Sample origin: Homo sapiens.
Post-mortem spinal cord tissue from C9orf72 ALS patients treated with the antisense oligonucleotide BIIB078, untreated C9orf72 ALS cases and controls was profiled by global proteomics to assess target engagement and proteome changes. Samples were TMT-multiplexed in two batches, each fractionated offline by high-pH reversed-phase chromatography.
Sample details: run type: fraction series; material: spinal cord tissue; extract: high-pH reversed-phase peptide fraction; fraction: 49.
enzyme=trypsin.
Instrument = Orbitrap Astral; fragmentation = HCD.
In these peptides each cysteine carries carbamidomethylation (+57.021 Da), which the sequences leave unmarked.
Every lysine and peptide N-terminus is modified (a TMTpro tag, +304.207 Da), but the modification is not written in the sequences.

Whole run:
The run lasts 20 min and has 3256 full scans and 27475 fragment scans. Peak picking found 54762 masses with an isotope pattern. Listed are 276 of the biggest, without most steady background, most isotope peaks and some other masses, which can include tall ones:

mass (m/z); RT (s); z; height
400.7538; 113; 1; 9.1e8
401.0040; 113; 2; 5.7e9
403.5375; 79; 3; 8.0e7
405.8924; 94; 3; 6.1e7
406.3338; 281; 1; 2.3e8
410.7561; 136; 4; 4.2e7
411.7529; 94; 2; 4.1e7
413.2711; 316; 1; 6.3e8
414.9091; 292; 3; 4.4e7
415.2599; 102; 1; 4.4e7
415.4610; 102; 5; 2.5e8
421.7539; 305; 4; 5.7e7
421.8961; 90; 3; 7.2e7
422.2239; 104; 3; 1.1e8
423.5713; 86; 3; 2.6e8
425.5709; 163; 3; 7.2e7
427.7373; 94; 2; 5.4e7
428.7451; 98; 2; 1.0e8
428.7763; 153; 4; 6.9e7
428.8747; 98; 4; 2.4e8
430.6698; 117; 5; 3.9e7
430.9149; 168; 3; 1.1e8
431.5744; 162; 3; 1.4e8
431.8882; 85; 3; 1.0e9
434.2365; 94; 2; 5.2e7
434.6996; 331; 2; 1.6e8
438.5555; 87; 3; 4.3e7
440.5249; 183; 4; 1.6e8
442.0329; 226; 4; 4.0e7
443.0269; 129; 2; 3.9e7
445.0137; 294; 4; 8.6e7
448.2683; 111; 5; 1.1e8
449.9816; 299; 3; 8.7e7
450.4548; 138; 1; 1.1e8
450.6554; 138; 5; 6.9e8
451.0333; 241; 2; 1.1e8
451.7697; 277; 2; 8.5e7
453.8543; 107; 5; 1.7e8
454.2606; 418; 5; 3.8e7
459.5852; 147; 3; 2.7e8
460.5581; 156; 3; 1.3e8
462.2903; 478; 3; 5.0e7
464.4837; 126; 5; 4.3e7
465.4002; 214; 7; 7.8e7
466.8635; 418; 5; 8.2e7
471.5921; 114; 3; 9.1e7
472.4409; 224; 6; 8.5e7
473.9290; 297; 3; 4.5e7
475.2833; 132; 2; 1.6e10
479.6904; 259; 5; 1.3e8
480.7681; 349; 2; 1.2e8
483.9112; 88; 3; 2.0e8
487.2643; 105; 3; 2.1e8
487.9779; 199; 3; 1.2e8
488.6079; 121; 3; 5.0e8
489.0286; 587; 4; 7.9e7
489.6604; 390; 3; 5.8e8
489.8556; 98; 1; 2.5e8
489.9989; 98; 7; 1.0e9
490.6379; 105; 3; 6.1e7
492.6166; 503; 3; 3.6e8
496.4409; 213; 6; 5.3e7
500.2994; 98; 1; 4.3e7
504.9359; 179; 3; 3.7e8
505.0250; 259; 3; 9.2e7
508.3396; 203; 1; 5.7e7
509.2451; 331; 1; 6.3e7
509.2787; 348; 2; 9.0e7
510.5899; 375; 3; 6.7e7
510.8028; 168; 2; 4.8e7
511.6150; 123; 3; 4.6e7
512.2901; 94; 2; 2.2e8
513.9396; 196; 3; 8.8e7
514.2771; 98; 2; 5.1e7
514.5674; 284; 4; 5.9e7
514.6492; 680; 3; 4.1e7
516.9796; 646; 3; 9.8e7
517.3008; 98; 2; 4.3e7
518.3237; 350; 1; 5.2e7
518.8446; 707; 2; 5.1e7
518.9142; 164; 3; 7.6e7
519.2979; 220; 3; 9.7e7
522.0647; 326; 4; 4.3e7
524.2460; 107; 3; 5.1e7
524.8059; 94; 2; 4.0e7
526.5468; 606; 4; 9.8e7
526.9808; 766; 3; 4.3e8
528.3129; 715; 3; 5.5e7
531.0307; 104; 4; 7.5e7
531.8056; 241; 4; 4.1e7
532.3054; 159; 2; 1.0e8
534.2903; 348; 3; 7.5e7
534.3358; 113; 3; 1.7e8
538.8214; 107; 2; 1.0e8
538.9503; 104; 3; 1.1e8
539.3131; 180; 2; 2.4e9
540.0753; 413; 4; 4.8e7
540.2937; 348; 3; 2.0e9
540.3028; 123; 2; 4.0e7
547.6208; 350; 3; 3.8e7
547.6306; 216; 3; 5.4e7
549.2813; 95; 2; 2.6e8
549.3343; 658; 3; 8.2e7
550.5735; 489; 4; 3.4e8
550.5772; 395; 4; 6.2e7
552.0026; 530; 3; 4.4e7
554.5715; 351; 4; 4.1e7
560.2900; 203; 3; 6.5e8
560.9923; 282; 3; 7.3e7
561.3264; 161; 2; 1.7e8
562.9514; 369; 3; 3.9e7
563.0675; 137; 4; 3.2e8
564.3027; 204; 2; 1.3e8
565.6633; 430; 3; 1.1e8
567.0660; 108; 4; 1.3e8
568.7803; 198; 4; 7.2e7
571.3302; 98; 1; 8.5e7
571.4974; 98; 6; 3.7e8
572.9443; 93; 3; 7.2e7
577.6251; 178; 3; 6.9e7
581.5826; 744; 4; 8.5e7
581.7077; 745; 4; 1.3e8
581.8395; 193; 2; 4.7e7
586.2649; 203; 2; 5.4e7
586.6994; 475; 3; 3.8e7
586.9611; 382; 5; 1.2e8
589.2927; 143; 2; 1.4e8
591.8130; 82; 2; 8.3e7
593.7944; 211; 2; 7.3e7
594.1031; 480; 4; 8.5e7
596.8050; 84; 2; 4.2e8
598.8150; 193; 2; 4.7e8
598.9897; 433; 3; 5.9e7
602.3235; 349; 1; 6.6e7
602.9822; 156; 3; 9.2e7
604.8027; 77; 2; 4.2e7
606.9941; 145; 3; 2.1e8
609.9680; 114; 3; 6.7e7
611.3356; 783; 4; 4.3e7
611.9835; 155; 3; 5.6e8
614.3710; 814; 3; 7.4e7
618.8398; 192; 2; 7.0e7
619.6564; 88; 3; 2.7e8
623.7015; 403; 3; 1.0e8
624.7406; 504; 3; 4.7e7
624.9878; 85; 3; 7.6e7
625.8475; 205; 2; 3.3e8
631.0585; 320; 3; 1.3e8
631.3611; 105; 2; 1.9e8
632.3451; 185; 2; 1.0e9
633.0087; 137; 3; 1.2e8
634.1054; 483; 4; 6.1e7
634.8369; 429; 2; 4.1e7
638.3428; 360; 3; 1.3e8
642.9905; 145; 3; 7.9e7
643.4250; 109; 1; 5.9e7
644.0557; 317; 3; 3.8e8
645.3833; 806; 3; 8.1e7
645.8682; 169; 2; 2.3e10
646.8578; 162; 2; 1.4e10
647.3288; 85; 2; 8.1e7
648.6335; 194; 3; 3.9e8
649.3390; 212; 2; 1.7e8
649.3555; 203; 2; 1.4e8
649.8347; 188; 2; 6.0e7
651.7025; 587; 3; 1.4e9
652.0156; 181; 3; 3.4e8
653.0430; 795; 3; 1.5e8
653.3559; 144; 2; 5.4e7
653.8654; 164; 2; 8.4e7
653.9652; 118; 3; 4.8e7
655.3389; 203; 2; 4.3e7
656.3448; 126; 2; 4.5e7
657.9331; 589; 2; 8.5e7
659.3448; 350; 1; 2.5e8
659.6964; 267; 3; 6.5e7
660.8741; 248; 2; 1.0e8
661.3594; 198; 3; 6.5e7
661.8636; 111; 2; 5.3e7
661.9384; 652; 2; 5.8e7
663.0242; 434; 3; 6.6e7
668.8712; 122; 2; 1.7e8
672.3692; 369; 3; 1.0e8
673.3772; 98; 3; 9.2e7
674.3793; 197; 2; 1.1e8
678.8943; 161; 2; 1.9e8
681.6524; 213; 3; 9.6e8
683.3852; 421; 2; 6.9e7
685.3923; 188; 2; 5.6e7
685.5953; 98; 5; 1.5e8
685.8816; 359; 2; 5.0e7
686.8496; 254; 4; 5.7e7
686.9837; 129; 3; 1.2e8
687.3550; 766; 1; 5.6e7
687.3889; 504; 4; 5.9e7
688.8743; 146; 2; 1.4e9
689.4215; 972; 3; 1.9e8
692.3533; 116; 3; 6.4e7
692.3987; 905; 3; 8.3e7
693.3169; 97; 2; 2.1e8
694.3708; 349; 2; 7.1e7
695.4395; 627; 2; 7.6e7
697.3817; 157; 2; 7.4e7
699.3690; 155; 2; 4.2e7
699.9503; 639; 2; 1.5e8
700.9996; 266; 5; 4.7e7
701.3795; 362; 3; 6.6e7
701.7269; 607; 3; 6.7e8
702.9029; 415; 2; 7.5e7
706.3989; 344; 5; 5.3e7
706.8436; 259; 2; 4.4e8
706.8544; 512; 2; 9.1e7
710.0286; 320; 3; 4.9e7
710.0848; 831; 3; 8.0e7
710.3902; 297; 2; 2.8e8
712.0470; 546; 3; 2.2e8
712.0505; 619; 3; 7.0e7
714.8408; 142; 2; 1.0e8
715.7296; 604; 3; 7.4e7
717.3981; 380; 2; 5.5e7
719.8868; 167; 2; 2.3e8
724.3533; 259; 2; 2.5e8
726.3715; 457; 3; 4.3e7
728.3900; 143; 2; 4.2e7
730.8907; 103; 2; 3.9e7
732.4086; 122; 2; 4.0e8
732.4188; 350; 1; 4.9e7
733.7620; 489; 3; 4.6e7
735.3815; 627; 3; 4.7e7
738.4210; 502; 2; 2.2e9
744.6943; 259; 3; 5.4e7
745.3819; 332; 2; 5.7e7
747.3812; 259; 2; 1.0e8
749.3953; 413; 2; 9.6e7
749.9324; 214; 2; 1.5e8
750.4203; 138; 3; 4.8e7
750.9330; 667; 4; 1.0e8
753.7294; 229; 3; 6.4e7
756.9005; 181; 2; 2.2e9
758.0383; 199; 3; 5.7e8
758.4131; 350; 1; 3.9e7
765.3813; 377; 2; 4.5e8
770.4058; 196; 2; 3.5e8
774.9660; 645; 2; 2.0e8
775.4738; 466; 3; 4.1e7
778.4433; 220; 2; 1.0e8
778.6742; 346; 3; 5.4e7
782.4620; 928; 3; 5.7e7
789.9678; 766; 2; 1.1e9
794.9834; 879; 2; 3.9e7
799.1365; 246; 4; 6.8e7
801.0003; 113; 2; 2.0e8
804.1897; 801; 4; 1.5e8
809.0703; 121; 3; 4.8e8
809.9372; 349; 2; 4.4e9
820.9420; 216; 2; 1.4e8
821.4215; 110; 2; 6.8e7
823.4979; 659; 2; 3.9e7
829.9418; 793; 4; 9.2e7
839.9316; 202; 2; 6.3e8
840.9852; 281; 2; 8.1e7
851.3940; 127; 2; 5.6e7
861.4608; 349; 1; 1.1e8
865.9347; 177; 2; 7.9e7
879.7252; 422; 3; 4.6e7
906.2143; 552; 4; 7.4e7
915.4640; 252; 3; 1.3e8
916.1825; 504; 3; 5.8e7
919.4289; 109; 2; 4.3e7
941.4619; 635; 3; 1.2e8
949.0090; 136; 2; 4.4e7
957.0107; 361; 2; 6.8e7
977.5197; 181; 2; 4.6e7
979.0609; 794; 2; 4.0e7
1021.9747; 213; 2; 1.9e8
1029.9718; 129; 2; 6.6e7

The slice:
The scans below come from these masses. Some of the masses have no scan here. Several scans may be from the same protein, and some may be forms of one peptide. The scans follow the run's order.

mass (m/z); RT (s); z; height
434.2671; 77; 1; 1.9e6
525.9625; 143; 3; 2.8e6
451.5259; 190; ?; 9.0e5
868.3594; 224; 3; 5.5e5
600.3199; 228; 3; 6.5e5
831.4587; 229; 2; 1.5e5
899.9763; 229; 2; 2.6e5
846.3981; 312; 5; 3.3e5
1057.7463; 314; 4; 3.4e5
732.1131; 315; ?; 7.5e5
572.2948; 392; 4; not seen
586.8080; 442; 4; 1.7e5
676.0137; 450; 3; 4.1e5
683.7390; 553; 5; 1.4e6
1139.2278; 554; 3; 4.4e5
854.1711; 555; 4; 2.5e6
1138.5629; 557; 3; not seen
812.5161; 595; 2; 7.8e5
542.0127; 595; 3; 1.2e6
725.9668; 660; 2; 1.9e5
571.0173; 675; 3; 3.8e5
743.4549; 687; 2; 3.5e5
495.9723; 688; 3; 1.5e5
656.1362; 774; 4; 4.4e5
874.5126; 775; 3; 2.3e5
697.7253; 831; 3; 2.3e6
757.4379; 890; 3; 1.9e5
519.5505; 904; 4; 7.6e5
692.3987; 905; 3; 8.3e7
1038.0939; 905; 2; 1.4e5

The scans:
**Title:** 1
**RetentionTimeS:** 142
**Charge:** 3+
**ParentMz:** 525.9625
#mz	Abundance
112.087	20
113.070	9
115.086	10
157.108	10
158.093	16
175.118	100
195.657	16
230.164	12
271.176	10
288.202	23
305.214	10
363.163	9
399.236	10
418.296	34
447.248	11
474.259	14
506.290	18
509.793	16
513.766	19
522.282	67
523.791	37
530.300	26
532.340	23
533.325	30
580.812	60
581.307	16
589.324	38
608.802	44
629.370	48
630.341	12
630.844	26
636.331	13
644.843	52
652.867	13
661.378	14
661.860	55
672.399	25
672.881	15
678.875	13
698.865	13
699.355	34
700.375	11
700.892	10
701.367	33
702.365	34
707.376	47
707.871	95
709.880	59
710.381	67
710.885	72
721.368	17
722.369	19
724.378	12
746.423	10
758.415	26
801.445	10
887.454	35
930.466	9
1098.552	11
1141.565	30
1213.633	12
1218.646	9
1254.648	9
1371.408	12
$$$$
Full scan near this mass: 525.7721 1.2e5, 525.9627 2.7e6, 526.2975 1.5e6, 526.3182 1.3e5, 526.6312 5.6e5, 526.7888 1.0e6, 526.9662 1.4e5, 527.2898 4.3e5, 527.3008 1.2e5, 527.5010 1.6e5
Annotated peaks: y1 +R at 175.118 | y2 +L at 288.202 | y4 +NQ at 530.300 | y5 +V at 629.370 | y6 +E at 758.415 | y7 +E at 887.454 | y8++ +R at 522.282 | b1 +I at 418.296 | b2 +D at 533.325 | b5++ +REE at 474.259 | b6++ +V at 523.791 | b7++ +N at 580.812 | b8++ +Q at 644.843 | y1-H2O at 157.108 | y1-NH3 at 158.093 | y2-NH3 at 271.176 | y3-NH3 at 399.236 | y8-NH3++ at 513.766 | y9-NH3 at 1141.565 | b3-NH3 at 672.399 | b4-NH3 at 801.445 | b8-NH3++ at 636.331 | imm. R-NH3 at 112.087 | intact tag at 305.214
Candidate peptides:
1) IDREEVNQLR (prob. 99%)

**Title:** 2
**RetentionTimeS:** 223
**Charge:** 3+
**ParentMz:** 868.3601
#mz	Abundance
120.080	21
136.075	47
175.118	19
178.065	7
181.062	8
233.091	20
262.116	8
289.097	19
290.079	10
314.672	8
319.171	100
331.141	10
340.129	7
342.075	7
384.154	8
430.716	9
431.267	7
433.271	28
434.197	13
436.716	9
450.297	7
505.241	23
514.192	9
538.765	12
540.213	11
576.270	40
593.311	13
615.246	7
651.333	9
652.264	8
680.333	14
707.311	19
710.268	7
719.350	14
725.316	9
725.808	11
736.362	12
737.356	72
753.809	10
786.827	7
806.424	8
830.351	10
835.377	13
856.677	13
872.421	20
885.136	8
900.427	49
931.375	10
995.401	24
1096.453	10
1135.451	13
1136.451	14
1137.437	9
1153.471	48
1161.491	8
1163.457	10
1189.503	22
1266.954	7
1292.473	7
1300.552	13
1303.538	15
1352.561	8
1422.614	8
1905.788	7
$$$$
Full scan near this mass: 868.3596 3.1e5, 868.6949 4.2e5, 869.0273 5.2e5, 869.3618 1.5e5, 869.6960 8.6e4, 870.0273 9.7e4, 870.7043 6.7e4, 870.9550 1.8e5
Annotated peaks: y1 +R at 175.118 | y3 +GS at 319.171 | y4 +D at 434.197 | y5 +A at 505.241 | y6 +A at 576.270 | y7 +M at 707.311 | y8 +Q at 835.377 | y9 +C at 995.401 | y10 +T at 1096.453 | y11 +G at 1153.471 | y12 +F at 1300.552 | b1 +Q at 433.271 | b2 +C at 593.311 | b3 +S at 680.333 | b4 +G at 737.356 | b5 +Y at 900.427 | b7 +CE at 1189.503 | b8 +N at 1303.538 | y10-NH3++ at 540.213 | y11-H2O at 1135.451 | y11-NH3 at 1136.451 | b4-H2O at 719.350 | a5 at 872.421 | a7 at 1161.491 | internal-NF at 262.116 | internal-CQ at 289.097 | internal-CE at 290.079 | internal-QMA at 331.141 | imm. F at 120.080 | imm. Y at 136.075
Candidate peptides:
1) QCSGYCENFGTCQMAADGSR (prob. 99%)

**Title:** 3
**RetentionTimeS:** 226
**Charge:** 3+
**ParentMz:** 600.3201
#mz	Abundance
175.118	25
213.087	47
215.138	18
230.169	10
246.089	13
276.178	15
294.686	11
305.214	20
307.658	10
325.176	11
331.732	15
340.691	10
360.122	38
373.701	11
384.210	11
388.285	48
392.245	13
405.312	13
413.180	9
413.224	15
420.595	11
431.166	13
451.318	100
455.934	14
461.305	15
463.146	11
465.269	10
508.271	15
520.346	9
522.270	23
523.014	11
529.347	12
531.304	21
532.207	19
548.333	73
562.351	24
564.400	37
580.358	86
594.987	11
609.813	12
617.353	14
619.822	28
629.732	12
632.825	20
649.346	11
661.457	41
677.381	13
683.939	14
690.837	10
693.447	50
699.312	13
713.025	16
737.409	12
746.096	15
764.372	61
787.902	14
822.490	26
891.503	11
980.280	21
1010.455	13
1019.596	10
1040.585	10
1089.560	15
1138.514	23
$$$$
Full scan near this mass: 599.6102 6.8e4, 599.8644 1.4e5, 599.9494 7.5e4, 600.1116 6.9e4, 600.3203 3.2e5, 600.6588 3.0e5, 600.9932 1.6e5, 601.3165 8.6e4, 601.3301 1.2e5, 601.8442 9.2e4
Annotated peaks: y1 +K at 451.318 | y2 +L at 564.400 | y3 +P at 661.457 | y7+++ at 384.210 | b1 +S at 392.245 | b3 +QE at 649.346 | b4 +D at 764.372 | intact tag at 305.214
Candidate peptides:
1) SQEDMNEPLK (prob. 99%)

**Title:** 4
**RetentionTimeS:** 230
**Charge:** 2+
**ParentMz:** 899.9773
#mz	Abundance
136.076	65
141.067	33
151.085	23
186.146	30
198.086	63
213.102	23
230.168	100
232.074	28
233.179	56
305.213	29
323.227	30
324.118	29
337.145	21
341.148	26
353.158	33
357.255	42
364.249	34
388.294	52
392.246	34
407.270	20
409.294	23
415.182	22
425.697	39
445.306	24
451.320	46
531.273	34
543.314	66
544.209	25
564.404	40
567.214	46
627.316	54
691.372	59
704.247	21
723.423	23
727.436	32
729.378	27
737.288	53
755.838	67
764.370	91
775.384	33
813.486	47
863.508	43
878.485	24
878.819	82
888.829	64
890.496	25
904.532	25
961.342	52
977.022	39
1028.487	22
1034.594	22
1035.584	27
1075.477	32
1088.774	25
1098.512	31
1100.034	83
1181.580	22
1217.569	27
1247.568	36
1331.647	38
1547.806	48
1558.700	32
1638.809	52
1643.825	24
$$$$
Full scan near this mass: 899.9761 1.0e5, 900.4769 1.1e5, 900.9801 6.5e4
The same neutral mass as scan 3, at another charge and at about the same time. Recurring here: scan 3's b1, b4, y1 and y2.
Annotated peaks: y1 +K at 451.320 | y2 +L at 564.404 | y6 at 1035.584 | b1 +S at 392.246 | b4 +QED at 764.370 | a1 at 364.249 | intact tag at 305.213
Candidate peptides:
1) SQEDMNEPLK (prob. 90%)

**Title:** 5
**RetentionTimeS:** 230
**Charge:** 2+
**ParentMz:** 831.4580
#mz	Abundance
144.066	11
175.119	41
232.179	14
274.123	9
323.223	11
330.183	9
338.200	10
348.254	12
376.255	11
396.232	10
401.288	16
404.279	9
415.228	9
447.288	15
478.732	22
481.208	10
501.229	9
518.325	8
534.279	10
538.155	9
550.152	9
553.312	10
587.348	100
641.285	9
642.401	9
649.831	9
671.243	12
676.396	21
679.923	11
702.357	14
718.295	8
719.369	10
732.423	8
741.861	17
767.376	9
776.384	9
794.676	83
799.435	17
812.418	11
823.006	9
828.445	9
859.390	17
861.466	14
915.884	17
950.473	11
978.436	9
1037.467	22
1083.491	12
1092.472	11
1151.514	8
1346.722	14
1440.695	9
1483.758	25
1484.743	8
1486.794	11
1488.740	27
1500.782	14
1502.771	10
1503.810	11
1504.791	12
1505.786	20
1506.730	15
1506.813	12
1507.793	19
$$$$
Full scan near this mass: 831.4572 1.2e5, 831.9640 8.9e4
Annotated peaks: y1 +R at 175.119 | y3 +LI at 401.288 | y5 +GE at 587.348 | b1 +A at 376.255 | b2 +A at 447.288 | b4 +QT at 676.396 | b6 +GQ at 861.466 | a1 at 348.254
Candidate peptides:
1) AAQTGQVDGELIR (prob. 99%)

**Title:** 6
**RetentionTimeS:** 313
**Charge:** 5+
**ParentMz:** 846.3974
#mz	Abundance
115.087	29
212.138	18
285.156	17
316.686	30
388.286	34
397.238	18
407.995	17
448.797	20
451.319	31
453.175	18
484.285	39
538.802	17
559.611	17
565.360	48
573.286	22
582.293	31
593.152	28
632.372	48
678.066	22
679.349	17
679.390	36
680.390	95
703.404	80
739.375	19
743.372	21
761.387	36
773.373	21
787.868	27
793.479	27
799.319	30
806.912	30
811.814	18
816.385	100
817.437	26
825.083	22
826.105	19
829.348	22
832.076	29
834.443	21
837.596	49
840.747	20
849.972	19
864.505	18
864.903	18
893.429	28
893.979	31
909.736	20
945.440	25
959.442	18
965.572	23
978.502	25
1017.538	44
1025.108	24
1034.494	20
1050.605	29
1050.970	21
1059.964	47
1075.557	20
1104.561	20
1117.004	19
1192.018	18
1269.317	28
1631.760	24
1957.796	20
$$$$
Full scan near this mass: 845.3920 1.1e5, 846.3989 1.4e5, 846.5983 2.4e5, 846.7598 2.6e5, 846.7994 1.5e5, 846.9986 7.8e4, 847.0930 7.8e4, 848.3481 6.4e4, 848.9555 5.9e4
Annotated peaks: y1 +K at 451.319 | y2 +N at 565.360 | y3 +D at 680.390 | y4 +L at 793.479 | y4++ at 397.238 | y5 +A at 864.505 | y6 +T at 965.572 | b3++ +KDD at 484.285 | b7++ at 679.349 | b9++ +CG at 787.868 | b10 +G at 1631.760 | b10++ at 816.385 | b11++ +P at 864.903 | b12++ +G at 893.429 | b15++ +MSD at 1059.964 | y7-H2O++ at 538.802 | b15-H2O++ at 1050.970
Candidate peptides:
1) KDDGDSMCGGPGMSDPRAGGDATDSSQ[+0.9840]TALDNK selected as M+1 (prob. 80%)
2) KDDGDSMCGGPGMSDPRAGGDATDSSQTALDNK selected as M+2 (prob. 10%)
Deamidation and a 13C precursor both add about 1 Da.

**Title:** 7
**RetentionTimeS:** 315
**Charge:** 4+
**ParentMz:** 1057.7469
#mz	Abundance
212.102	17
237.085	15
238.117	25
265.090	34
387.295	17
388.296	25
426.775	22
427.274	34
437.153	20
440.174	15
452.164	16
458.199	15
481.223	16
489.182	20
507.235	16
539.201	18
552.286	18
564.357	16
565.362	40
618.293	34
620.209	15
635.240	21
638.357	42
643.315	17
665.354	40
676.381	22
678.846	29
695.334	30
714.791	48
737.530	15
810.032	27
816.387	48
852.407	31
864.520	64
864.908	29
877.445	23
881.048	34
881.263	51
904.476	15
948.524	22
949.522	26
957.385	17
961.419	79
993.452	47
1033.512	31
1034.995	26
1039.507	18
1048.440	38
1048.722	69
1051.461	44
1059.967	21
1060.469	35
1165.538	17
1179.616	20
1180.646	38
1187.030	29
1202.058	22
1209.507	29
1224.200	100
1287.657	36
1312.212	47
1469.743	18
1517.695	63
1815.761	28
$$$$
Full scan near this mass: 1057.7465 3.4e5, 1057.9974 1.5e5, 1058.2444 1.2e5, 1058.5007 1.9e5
Annotated peaks: y2 +NK at 565.362 | y5 +ALD at 864.520 | y8 +SQT at 1180.646 | b2++ +KD at 426.775 | b8 at 1517.695 | b10++ +GG at 816.387 | b11++ +P at 864.908 | b15++ at 1059.967 | y6-NH3 at 948.524 | b14-H2O++ at 993.452 | b15-NH3++ at 1051.461 | internal-GGP at 212.102 | b2++ 13C at 427.274 | y6-NH3 13C at 949.522 | b15++ 13C at 1060.469
Candidate peptides:
1) KDDGDSMCGGPGMSDPRAGGDATDSSQTALDNK selected as M+2 (prob. 75%)
2) KDDGDSMCGGPGMSDPRAGGDATDSSQ[+0.9840]TALDNK selected as M+1 (prob. 10%)
3) anything else (prob. 15%)
Deamidation and a 13C precursor both add about 1 Da.

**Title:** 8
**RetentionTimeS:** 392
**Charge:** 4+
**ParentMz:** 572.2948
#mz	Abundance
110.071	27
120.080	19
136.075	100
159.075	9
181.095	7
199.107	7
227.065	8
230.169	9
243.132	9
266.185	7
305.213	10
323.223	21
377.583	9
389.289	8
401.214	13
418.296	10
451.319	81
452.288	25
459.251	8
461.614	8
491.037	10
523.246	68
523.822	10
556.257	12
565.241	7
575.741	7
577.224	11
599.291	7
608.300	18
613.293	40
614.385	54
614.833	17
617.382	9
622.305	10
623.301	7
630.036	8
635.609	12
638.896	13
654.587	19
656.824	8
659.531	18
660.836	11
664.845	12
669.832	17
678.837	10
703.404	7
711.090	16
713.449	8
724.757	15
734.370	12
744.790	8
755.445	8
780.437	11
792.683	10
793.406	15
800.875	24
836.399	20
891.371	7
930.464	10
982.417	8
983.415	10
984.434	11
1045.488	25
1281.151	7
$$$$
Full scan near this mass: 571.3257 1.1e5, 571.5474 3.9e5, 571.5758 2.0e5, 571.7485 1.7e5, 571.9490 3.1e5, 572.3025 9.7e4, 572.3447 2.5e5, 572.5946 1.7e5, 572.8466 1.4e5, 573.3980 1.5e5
Annotated peaks: y1 +K at 451.319 | y2 +Y at 614.385 | b1 +F at 452.288 | b4 +PED at 793.406 | b5 +H at 930.464 | b6 +D at 1045.488 | b6++ at 523.246 | b8++ +PT at 622.305 | b9++ +I at 678.837 | b11++ +ED at 800.875 | b12++ +A at 836.399 | b8-H2O++ at 613.293 | b9-H2O++ at 669.832 | b10-H2O++ at 734.370 | internal-PT-H2O at 181.095 | internal-PT at 199.107 | internal-IE at 243.132 | imm. H at 110.071 | imm. F at 120.080 | imm. Y at 136.075 | intact tag at 305.213
Candidate peptides:
1) FPEDHDPTIEDAYK selected as M+1 (prob. 99%)

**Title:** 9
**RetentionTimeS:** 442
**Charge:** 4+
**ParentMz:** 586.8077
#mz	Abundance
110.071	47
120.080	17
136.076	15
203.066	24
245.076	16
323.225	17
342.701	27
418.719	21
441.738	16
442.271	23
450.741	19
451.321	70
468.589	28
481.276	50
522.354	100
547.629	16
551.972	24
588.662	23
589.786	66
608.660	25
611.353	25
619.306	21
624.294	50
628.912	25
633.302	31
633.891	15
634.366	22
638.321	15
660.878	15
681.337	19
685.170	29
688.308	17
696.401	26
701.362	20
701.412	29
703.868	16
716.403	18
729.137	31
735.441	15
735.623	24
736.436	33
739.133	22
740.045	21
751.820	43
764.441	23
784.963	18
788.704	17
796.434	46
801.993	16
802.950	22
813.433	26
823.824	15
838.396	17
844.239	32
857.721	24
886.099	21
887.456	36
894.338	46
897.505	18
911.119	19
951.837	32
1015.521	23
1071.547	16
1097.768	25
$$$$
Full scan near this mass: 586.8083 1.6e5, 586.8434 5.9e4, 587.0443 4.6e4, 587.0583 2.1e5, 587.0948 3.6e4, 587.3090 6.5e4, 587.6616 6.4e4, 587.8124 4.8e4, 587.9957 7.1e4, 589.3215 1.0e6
Annotated peaks: y1 +K at 451.321 | y2 +A at 522.354 | b1 +H at 442.271 | b3++ +LE at 342.701 | b4 +E at 813.433 | b5++ +S at 450.741 | b7++ +YD at 589.786 | b8++ +S at 633.302 | b5-H2O++ at 441.738 | b8-H2O++ at 624.294 | imm. H at 110.071 | imm. Y at 136.076
Candidate peptides:
1) HLEESYDSLSDELAK (prob. 99%)

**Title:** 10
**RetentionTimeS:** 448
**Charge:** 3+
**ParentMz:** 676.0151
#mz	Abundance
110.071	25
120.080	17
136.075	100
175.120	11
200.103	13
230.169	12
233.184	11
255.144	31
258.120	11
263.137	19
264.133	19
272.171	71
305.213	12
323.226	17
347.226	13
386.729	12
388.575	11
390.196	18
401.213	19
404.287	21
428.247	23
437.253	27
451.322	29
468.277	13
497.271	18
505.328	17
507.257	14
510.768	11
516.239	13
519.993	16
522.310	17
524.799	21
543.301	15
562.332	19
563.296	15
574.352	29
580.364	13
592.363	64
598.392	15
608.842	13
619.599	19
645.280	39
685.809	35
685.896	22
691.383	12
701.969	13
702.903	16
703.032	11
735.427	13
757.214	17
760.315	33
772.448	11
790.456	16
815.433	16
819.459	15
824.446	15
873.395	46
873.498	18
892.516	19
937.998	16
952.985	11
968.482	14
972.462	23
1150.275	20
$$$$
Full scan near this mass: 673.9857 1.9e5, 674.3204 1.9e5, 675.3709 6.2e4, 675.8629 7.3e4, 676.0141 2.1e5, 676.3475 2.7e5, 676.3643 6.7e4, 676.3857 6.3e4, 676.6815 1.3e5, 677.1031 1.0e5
Annotated peaks: y1 +R at 175.120 | y2 +P at 272.171 | y3 +E at 401.213 | y4 +D at 516.239 | y5 +E at 645.280 | y6 +D at 760.315 | y7 +L at 873.395 | y8 +V at 972.462 | b1 +V at 404.287 | b2 +T at 505.328 | b3 +S at 592.363 | b5 +PT at 790.456 | y2-NH3 at 255.144 | b3-H2O at 574.352 | b5-H2O at 772.448 | b6-H2O at 873.498 | internal-YV at 263.137 | imm. Y at 136.075 | intact tag at 305.213
Candidate peptides:
1) VTSPTTYVLDEDEPR (prob. 99%)

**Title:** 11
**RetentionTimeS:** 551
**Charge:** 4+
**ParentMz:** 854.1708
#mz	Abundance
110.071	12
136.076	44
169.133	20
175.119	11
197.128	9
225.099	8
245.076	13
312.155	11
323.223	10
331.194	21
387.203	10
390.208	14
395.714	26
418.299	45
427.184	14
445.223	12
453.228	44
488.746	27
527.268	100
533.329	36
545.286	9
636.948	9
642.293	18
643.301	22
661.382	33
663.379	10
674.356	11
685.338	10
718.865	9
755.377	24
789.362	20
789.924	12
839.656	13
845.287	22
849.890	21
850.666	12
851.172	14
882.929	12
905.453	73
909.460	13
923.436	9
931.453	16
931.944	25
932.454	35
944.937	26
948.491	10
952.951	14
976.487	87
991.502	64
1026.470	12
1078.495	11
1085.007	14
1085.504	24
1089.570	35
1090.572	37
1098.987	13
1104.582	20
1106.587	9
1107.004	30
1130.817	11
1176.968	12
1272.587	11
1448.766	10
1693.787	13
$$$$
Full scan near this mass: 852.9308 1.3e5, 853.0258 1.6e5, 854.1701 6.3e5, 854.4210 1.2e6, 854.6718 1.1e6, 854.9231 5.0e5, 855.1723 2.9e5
Annotated peaks: y1 +R at 175.119 | y4 +SGA at 390.208 | y5 +H at 527.268 | y6 +D at 642.293 | y7 +I at 755.377 | y9 +HV at 991.502 | y10 +I at 1104.582 | b1 +L at 418.299 | b2 +D at 533.329 | b3 +Q at 661.382 | b5 +ED at 905.453 | b6 +A at 976.487 | b7 +L at 1089.570 | a6 at 948.491 | internal-PV-CO at 169.133 | internal-PV at 197.128 | internal-HS at 225.099 | internal-ED at 245.076 | internal-PVD at 312.155 | internal-PVDD at 427.184 | imm. H at 110.071 | imm. Y at 136.076 | y6 13C at 643.301 | b7 13C at 1090.572
Candidate peptides:
1) LDQEDALLGSYPVDDGCRIHVIDHSGAR selected as M+1 (prob. 90%)

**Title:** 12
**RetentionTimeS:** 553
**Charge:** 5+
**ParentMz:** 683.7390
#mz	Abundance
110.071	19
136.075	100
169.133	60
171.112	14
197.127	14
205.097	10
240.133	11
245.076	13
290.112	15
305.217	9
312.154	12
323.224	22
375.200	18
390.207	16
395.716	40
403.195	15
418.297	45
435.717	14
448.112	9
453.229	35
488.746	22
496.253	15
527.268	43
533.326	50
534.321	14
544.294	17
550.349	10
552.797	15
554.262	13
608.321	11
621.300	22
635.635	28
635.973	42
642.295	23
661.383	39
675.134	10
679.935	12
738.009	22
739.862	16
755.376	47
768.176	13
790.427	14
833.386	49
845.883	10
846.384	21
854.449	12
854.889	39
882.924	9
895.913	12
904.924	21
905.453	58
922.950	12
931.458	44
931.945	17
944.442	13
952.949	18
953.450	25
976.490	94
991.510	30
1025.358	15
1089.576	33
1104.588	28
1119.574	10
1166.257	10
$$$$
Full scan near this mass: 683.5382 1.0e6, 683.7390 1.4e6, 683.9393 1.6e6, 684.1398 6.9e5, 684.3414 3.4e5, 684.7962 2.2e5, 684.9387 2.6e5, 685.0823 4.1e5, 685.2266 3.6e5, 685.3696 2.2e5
Annotated peaks: y4 at 390.207 | y5 +H at 527.268 | y6 +D at 642.295 | y7 +I at 755.376 | y8 +V at 854.449 | y9 +H at 991.510 | y9++ at 496.253 | y10 +I at 1104.588 | y10++ at 552.797 | b1 +L at 418.297 | b2 +D at 533.326 | b3 +Q at 661.383 | b4 +E at 790.427 | b5 +D at 905.453 | b6 +A at 976.490 | b7 +L at 1089.576 | y15-NH3++ at 845.883 | parent-NH3^5 at 679.935 | internal-PV-CO at 169.133 | internal-LG at 171.112 | internal-PV at 197.127 | internal-ED at 245.076 | internal-PVD at 312.154 | internal-DDGC at 448.112 | imm. H at 110.071 | imm. Y at 136.075 | intact tag at 305.217 | y15-NH3++ 13C at 846.384
Candidate peptides:
1) LDQEDALLGSYPVDDGCRIHVIDHSGAR selected as M+2 (prob. 90%)

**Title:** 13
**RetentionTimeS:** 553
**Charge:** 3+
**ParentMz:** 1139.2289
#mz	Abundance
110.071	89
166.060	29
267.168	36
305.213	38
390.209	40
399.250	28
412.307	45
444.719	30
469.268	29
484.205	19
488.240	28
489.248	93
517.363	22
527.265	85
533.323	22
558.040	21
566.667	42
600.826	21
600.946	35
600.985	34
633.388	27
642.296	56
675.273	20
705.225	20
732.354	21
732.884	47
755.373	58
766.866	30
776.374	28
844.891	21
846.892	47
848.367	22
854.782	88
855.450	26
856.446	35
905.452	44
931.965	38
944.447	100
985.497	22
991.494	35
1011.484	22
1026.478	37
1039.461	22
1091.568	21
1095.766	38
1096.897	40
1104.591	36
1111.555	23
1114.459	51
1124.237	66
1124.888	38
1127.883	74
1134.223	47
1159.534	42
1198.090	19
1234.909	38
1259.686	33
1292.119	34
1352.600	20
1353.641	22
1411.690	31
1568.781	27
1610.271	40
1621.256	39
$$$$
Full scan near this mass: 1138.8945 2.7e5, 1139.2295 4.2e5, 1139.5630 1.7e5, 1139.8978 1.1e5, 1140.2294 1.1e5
Annotated peaks: y4 at 390.209 | y5 +H at 527.265 | y6 +D at 642.296 | y7 +I at 755.373 | y9 +HV at 991.494 | y10 +I at 1104.591 | b2 +LD at 533.323 | b5 +QED at 905.452 | b9 at 1259.686 | a3 at 633.388 | internal-PVDDG at 484.205 | imm. H at 110.071 | intact tag at 305.213
Candidate peptides:
1) LDQEDALLGSYPVDDGCRIHVIDHSGAR selected as M+3 (prob. 90%)

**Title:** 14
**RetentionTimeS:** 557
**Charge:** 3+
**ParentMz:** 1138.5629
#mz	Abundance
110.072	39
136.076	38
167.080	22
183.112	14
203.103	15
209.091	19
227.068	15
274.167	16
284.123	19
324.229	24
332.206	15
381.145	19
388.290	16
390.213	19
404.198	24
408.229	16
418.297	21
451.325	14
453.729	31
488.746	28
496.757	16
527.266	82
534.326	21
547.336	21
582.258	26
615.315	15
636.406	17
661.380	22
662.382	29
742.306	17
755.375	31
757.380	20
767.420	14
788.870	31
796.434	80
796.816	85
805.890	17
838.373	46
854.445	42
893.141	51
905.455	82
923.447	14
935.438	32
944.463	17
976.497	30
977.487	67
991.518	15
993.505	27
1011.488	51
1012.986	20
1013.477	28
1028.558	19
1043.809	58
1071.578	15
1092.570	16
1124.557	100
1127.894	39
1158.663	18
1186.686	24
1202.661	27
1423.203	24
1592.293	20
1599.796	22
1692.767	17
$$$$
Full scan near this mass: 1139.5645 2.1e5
Annotated peaks: y4 at 390.213 | y5 +H at 527.266 | y7 +ID at 755.375 | y8 +V at 854.445 | y9 +H at 991.518 | b1 +L at 418.297 | b3 +DQ at 661.380 | b5 +ED at 905.455 | b6 +A at 976.497 | b8 +LL at 1202.661 | b7-H2O at 1071.578 | imm. H at 110.072 | imm. Y at 136.076 | b3 13C at 662.382
Candidate peptides:
1) LDQEDALLGSYPVDDGCRIHVIDHSGAR selected as M+1 (prob. 90%)

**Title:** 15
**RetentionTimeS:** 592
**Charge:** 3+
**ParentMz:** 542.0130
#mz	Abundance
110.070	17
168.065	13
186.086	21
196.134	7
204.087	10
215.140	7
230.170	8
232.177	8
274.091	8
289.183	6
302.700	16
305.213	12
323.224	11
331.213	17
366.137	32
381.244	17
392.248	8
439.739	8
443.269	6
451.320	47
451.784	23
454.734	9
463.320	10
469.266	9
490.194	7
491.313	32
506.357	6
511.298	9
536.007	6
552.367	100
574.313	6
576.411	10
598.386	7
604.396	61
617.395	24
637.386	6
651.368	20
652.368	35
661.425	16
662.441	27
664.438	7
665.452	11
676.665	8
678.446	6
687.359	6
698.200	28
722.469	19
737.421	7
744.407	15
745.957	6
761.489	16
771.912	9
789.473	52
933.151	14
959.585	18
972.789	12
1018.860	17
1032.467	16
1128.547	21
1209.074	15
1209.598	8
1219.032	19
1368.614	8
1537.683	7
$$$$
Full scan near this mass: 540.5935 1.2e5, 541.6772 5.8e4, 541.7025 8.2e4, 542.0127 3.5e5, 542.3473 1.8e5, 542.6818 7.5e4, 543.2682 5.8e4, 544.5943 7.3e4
Annotated peaks: y1 +K at 451.320 | y2 +T at 552.367 | y3 +I at 665.452 | y4 +G at 722.469 | b1 +S at 392.248 | b2 +V at 491.313 | b3 +L at 604.396 | b4 +G at 661.425 | b5 +Q at 789.473 | b7 +LG at 959.585 | a2 at 463.320 | a3 at 576.411 | a5 at 761.489 | parent-H2O+++ at 536.007 | intact tag at 305.213
Candidate peptides:
1) SVLGQLGITK (prob. 99%)

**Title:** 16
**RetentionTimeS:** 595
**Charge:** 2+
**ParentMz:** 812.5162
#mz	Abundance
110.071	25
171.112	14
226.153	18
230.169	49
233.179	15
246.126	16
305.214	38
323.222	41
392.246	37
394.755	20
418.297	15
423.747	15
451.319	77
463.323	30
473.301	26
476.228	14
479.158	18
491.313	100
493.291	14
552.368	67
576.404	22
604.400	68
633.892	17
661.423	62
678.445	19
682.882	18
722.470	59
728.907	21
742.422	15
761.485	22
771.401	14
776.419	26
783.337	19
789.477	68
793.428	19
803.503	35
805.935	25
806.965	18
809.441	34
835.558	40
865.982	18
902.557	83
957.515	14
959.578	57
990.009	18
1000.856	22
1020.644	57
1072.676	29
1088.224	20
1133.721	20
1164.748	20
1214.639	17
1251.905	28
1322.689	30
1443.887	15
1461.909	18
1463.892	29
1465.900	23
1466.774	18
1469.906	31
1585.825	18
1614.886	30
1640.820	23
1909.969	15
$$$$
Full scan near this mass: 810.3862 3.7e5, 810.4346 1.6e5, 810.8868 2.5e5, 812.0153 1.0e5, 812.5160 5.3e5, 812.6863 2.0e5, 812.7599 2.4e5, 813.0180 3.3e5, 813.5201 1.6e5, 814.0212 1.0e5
Same neutral mass as scan 15, at another charge and at about the same time. Shared peaks include that scan's b2, b3, b4, b5, b7, y1, y2 and y4.
Annotated peaks: y1 +K at 451.319 | y2 +T at 552.368 | y4 +GI at 722.470 | y5 +L at 835.558 | y7 +GQ at 1020.644 | y8 +L at 1133.721 | b1 +S at 392.246 | b2 +V at 491.313 | b3 +L at 604.400 | b4 +G at 661.423 | b5 +Q at 789.477 | b6 +L at 902.557 | b7 +G at 959.578 | b8 +I at 1072.676 | b2-H2O at 473.301 | a2 at 463.323 | a3 at 576.404 | a5 at 761.485 | parent-H2O++ at 803.503 | internal-LG at 171.112 | intact tag at 305.214
Candidate peptides:
1) SVLGQLGITK (prob. 99%)

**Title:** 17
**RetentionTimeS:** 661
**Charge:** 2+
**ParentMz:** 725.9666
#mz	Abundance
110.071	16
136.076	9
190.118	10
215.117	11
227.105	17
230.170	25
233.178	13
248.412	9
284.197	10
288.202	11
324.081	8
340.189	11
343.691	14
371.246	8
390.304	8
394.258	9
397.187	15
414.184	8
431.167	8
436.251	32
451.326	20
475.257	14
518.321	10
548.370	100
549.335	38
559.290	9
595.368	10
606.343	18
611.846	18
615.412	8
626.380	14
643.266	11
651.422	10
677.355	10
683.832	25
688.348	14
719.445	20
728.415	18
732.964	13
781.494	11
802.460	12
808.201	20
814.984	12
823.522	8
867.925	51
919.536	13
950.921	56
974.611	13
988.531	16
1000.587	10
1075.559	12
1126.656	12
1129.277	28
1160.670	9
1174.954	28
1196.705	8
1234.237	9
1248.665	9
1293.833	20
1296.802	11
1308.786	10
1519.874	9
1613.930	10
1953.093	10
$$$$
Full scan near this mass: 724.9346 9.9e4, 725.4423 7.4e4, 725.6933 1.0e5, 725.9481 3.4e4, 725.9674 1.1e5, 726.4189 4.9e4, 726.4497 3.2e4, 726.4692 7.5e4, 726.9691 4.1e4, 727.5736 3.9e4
Annotated peaks: y1 +K at 451.326 | y2 +P at 548.370 | b1 +M at 436.251 | b2 +L at 549.335 | b4 +LG at 719.445 | internal-LLG at 284.197
Candidate peptides:
1) MLLGALPK (prob. 98%)

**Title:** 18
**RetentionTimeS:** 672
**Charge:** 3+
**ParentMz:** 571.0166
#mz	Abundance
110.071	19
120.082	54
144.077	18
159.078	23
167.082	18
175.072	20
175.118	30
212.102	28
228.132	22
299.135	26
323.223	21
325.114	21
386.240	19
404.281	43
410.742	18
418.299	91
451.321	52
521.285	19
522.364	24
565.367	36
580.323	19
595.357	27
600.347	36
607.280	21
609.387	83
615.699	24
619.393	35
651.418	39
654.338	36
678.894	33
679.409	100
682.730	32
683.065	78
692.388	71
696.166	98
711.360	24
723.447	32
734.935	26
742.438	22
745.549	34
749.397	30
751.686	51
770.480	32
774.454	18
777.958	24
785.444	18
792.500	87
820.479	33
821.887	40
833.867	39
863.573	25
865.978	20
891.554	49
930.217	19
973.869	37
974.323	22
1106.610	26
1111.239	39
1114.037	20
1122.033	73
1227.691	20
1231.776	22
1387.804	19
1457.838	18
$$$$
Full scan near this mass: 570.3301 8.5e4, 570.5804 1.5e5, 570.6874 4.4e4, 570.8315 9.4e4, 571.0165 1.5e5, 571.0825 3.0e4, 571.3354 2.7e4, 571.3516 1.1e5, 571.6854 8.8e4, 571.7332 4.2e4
Annotated peaks: y1 +K at 451.321 | y2 +A at 522.364 | y3 +S at 609.387 | y5 +PN at 820.479 | y5++ at 410.742 | b1 +L at 418.299 | b2 +F at 565.367 | b3 +N at 679.409 | b4 +L at 792.500 | b5 +V at 891.554 | a3 at 651.418 | a5 at 863.573 | internal-PNS at 299.135 | imm. F at 120.082
Candidate peptides:
1) LFNLVPNSAK (prob. 99%)

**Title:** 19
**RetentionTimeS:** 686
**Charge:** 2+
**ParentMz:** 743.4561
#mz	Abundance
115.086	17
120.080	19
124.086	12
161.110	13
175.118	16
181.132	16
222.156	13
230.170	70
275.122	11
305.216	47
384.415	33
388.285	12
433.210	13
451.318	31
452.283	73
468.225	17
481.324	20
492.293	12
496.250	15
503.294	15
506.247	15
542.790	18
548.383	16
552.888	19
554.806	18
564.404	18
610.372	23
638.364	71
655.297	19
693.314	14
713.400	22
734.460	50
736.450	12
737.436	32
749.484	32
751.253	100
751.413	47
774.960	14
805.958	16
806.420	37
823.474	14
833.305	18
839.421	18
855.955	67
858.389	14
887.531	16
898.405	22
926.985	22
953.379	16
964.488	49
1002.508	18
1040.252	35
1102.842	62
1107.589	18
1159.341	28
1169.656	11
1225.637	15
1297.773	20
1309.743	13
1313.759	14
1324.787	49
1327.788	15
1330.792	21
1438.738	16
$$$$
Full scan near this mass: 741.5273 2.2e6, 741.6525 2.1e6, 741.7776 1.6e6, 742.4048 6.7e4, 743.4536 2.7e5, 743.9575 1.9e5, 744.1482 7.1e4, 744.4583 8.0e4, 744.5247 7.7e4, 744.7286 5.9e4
Annotated peaks: y1 +K at 451.318 | y2 +L at 564.404 | y4 +NA at 749.484 | b1 +F at 452.283 | b2 +W at 638.364 | b3 +V at 737.436 | a2 at 610.372 | parent-H2O++ at 734.460 | imm. F at 120.080 | intact tag at 305.216
Candidate peptides:
1) FWVNALK (prob. 95%)

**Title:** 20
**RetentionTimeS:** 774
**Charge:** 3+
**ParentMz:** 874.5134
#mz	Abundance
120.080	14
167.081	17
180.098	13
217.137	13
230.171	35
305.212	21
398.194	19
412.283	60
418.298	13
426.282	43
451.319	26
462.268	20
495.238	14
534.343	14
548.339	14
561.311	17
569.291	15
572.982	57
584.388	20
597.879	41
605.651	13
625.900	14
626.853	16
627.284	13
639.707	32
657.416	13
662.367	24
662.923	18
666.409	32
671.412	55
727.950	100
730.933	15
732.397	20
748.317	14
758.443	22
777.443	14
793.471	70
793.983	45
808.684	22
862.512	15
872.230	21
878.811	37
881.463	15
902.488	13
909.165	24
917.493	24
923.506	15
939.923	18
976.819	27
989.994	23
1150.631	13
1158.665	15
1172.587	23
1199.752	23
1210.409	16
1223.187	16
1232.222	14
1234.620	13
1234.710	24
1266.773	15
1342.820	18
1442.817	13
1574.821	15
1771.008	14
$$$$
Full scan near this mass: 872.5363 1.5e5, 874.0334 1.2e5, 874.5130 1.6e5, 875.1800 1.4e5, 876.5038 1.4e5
Annotated peaks: y1 +K at 451.319 | y3 +NT at 666.409 | y5 +EQ at 923.506 | y5++ at 462.268 | y12 at 1771.008 | b2++ +NK at 426.282 | b4++ +PF at 548.339 | b5++ +V at 597.879 | b6++ +F at 671.412 | b7++ +L at 727.950 | b8++ +M at 793.471 | y4-NH3 at 777.443 | imm. F at 120.080 | intact tag at 305.212
Candidate peptides:
1) NKPFVFLMIEQNTK (prob. 99%)

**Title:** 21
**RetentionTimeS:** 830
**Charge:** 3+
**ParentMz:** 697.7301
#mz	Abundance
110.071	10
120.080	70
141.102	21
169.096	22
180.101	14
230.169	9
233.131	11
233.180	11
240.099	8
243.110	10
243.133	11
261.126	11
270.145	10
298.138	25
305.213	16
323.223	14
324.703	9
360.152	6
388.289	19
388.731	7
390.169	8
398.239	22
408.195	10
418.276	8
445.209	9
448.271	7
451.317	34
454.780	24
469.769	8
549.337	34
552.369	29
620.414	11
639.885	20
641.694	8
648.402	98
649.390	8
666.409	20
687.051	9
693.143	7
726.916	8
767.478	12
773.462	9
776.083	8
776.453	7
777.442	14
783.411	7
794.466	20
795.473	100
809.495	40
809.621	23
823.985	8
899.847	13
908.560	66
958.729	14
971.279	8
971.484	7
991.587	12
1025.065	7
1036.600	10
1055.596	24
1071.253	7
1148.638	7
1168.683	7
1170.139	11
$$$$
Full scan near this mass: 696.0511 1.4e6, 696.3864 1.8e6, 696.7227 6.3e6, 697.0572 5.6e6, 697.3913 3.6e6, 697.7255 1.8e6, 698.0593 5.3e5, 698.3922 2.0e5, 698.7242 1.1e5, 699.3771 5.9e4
Annotated peaks: y1 +K at 451.317 | y2 +T at 552.369 | y3 +N at 666.409 | y4 +Q at 794.466 | y6 +IE at 1036.600 | b2 +PF at 549.337 | b3 +V at 648.402 | b4 +F at 795.473 | b5 +L at 908.560 | b6 +M[+15.9949] at 1055.596 | b7 +I at 1168.683 | y3-NH3 at 649.390 | y3-H2O++ at 324.703 | y4-H2O at 776.453 | y4-NH3 at 777.442 | y4-H2O++ at 388.731 | a3 at 620.414 | a4 at 767.478 | internal-LM[+15.9949]-CO at 233.131 | internal-QN at 243.110 | internal-IE at 243.133 | internal-LM[+15.9949] at 261.126 | internal-M[+15.9949]IE at 390.169 | internal-FLM[+15.9949] at 408.195 | imm. F at 120.080 | intact tag at 305.213
Candidate peptides:
1) PFVFLM[+15.9949]IEQNTK (prob. 99%)

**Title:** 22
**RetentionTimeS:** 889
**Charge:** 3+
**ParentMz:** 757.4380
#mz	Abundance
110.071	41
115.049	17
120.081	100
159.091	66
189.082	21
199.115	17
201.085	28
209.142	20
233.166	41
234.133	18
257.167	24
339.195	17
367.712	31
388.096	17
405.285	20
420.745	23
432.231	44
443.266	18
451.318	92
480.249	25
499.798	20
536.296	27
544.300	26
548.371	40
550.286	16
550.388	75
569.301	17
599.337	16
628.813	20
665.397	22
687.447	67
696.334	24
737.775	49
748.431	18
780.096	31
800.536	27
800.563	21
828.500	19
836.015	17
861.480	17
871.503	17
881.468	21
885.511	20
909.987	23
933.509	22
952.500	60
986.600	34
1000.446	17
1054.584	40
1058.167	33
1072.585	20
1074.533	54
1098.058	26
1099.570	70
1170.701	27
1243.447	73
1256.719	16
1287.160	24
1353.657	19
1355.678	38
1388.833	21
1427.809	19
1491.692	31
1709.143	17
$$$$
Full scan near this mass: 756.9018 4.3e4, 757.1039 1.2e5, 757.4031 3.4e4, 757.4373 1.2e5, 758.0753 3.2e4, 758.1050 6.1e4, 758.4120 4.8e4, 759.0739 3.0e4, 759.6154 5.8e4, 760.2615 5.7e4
Annotated peaks: y1 +K at 451.318 | y2 +V at 550.388 | y3 +H at 687.447 | y4 +I at 800.536 | y5 +W at 986.600 | y9 at 1388.833 | y13++ at 933.509 | b3 +VNF at 665.397 | b5 +SE at 881.468 | b6 +A at 952.500 | b7 +F at 1099.570 | b13++ at 909.987 | internal-WIHV at 536.296 | imm. H at 110.071 | imm. F at 120.081 | imm. W at 159.091
Candidate peptides:
1) VNFSEAFIAWIHVK selected as M+1 (prob. 99%)

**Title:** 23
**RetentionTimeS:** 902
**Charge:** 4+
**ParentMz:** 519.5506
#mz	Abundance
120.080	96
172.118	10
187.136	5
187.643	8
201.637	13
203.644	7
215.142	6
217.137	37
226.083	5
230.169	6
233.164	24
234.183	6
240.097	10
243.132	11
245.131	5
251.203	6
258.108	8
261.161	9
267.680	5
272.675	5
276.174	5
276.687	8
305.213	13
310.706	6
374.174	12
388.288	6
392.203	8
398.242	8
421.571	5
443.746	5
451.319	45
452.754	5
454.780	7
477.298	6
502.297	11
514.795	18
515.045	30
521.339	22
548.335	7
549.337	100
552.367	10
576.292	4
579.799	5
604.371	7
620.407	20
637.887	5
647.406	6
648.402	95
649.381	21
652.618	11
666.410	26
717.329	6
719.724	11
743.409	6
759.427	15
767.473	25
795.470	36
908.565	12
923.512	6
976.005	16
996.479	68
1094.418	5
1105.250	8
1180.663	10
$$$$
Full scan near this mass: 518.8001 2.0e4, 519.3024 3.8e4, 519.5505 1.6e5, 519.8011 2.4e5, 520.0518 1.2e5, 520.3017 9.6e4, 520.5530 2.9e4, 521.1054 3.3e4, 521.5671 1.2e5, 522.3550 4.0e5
Against scan 21, the neutral mass is about 16.00 Da lighter. Shared peaks include scan 21's b2, b3, b4, b5, y1, y2 and y3.
Annotated peaks: y1 +K at 451.319 | y2 +T at 552.367 | y2++ at 276.687 | y3 +N at 666.410 | y5 +EQ at 923.512 | b2 +PF at 549.337 | b3 +V at 648.402 | b4 +F at 795.470 | b5 +L at 908.565 | y2-H2O++ at 267.680 | y3-NH3 at 649.381 | a2 at 521.339 | a3 at 620.407 | a4 at 767.473 | parent-H2O++++ at 515.045 | internal-LM-CO at 217.137 | internal-FL-CO at 233.164 | internal-EQ-H2O at 240.097 | internal-IE at 243.132 | internal-LM at 245.131 | internal-EQ at 258.108 | internal-FL at 261.161 | internal-MIE at 374.174 | internal-FLM at 392.203 | imm. F at 120.080 | intact tag at 305.213
Candidate peptides:
1) PFVFLMIEQNTK (prob. 99%)

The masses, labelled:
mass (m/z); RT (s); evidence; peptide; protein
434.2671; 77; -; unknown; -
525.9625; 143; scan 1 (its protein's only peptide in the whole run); IDREEVNQLR; PCDH7 (rests on one peptide)
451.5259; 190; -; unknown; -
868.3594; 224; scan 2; QCSGYCENFGTCQMAADGSR; LRP1
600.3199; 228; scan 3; SQEDMNEPLK; CLASP2
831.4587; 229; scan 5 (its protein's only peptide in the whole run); AAQTGQVDGELIR; MTCL2 (rests on one peptide)
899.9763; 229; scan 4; SQEDMNEPLK; CLASP2
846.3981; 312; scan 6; KDDGDSMCGGPGMSDPRAGGDATDSSQ[+0.9840]TALDNK selected as M+1 (uncertain); CLASP2
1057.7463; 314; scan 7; KDDGDSMCGGPGMSDPRAGGDATDSSQTALDNK selected as M+2 (uncertain); CLASP2, if the peptide is right
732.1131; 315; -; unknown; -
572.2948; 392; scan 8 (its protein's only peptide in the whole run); FPEDHDPTIEDAYK selected as M+1; RIT1 (rests on one peptide)
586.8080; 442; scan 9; HLEESYDSLSDELAK; KIF5A
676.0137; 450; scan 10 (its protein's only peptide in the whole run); VTSPTTYVLDEDEPR; AGTPBP1 (rests on one peptide)
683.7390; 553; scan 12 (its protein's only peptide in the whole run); LDQEDALLGSYPVDDGCRIHVIDHSGAR selected as M+2; TBCB (rests on one peptide)
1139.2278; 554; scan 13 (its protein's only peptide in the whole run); LDQEDALLGSYPVDDGCRIHVIDHSGAR selected as M+3; TBCB (rests on one peptide)
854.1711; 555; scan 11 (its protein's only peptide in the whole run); LDQEDALLGSYPVDDGCRIHVIDHSGAR selected as M+1; TBCB (rests on one peptide)
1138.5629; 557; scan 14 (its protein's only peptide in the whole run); LDQEDALLGSYPVDDGCRIHVIDHSGAR selected as M+1; TBCB (rests on one peptide)
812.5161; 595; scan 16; SVLGQLGITK; SERPINA1
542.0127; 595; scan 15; SVLGQLGITK; SERPINA1
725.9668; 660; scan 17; MLLGALPK; CLASP2 (or a close relative)
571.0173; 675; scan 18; LFNLVPNSAK; CLASP2
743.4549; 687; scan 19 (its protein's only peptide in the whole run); FWVNALK; PLXNB3 (rests on one peptide)
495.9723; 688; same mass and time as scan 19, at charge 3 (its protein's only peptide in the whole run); FWVNALK; PLXNB3 (rests on one peptide)
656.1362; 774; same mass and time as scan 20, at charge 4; NKPFVFLMIEQNTK; SERPINA1
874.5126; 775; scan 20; NKPFVFLMIEQNTK; SERPINA1
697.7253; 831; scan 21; PFVFLM[+15.9949]IEQNTK; SERPINA1
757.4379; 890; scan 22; VNFSEAFIAWIHVK selected as M+1; ATP6V1C1
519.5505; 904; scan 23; PFVFLMIEQNTK; SERPINA1
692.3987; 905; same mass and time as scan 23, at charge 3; PFVFLMIEQNTK; SERPINA1
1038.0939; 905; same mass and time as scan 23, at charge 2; PFVFLMIEQNTK; SERPINA1

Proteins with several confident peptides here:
- Scans 3, 4, 6, 17 and 18: 4 peptides of CLIP-associating protein 2 (CLASP2, O75122). These scans cover residues 182-191, 858-865, 955-964 and 969-1001 of its 1294 residues. 1 of the peptides could also come from a close relative. Scan 7 may belong here too.
- Scans 15, 16, 20, 21 and 23: 3 peptides of Alpha-1-antitrypsin (SERPINA1, P01009). These scans cover residues 325-334 and 391-404 of its 418 residues.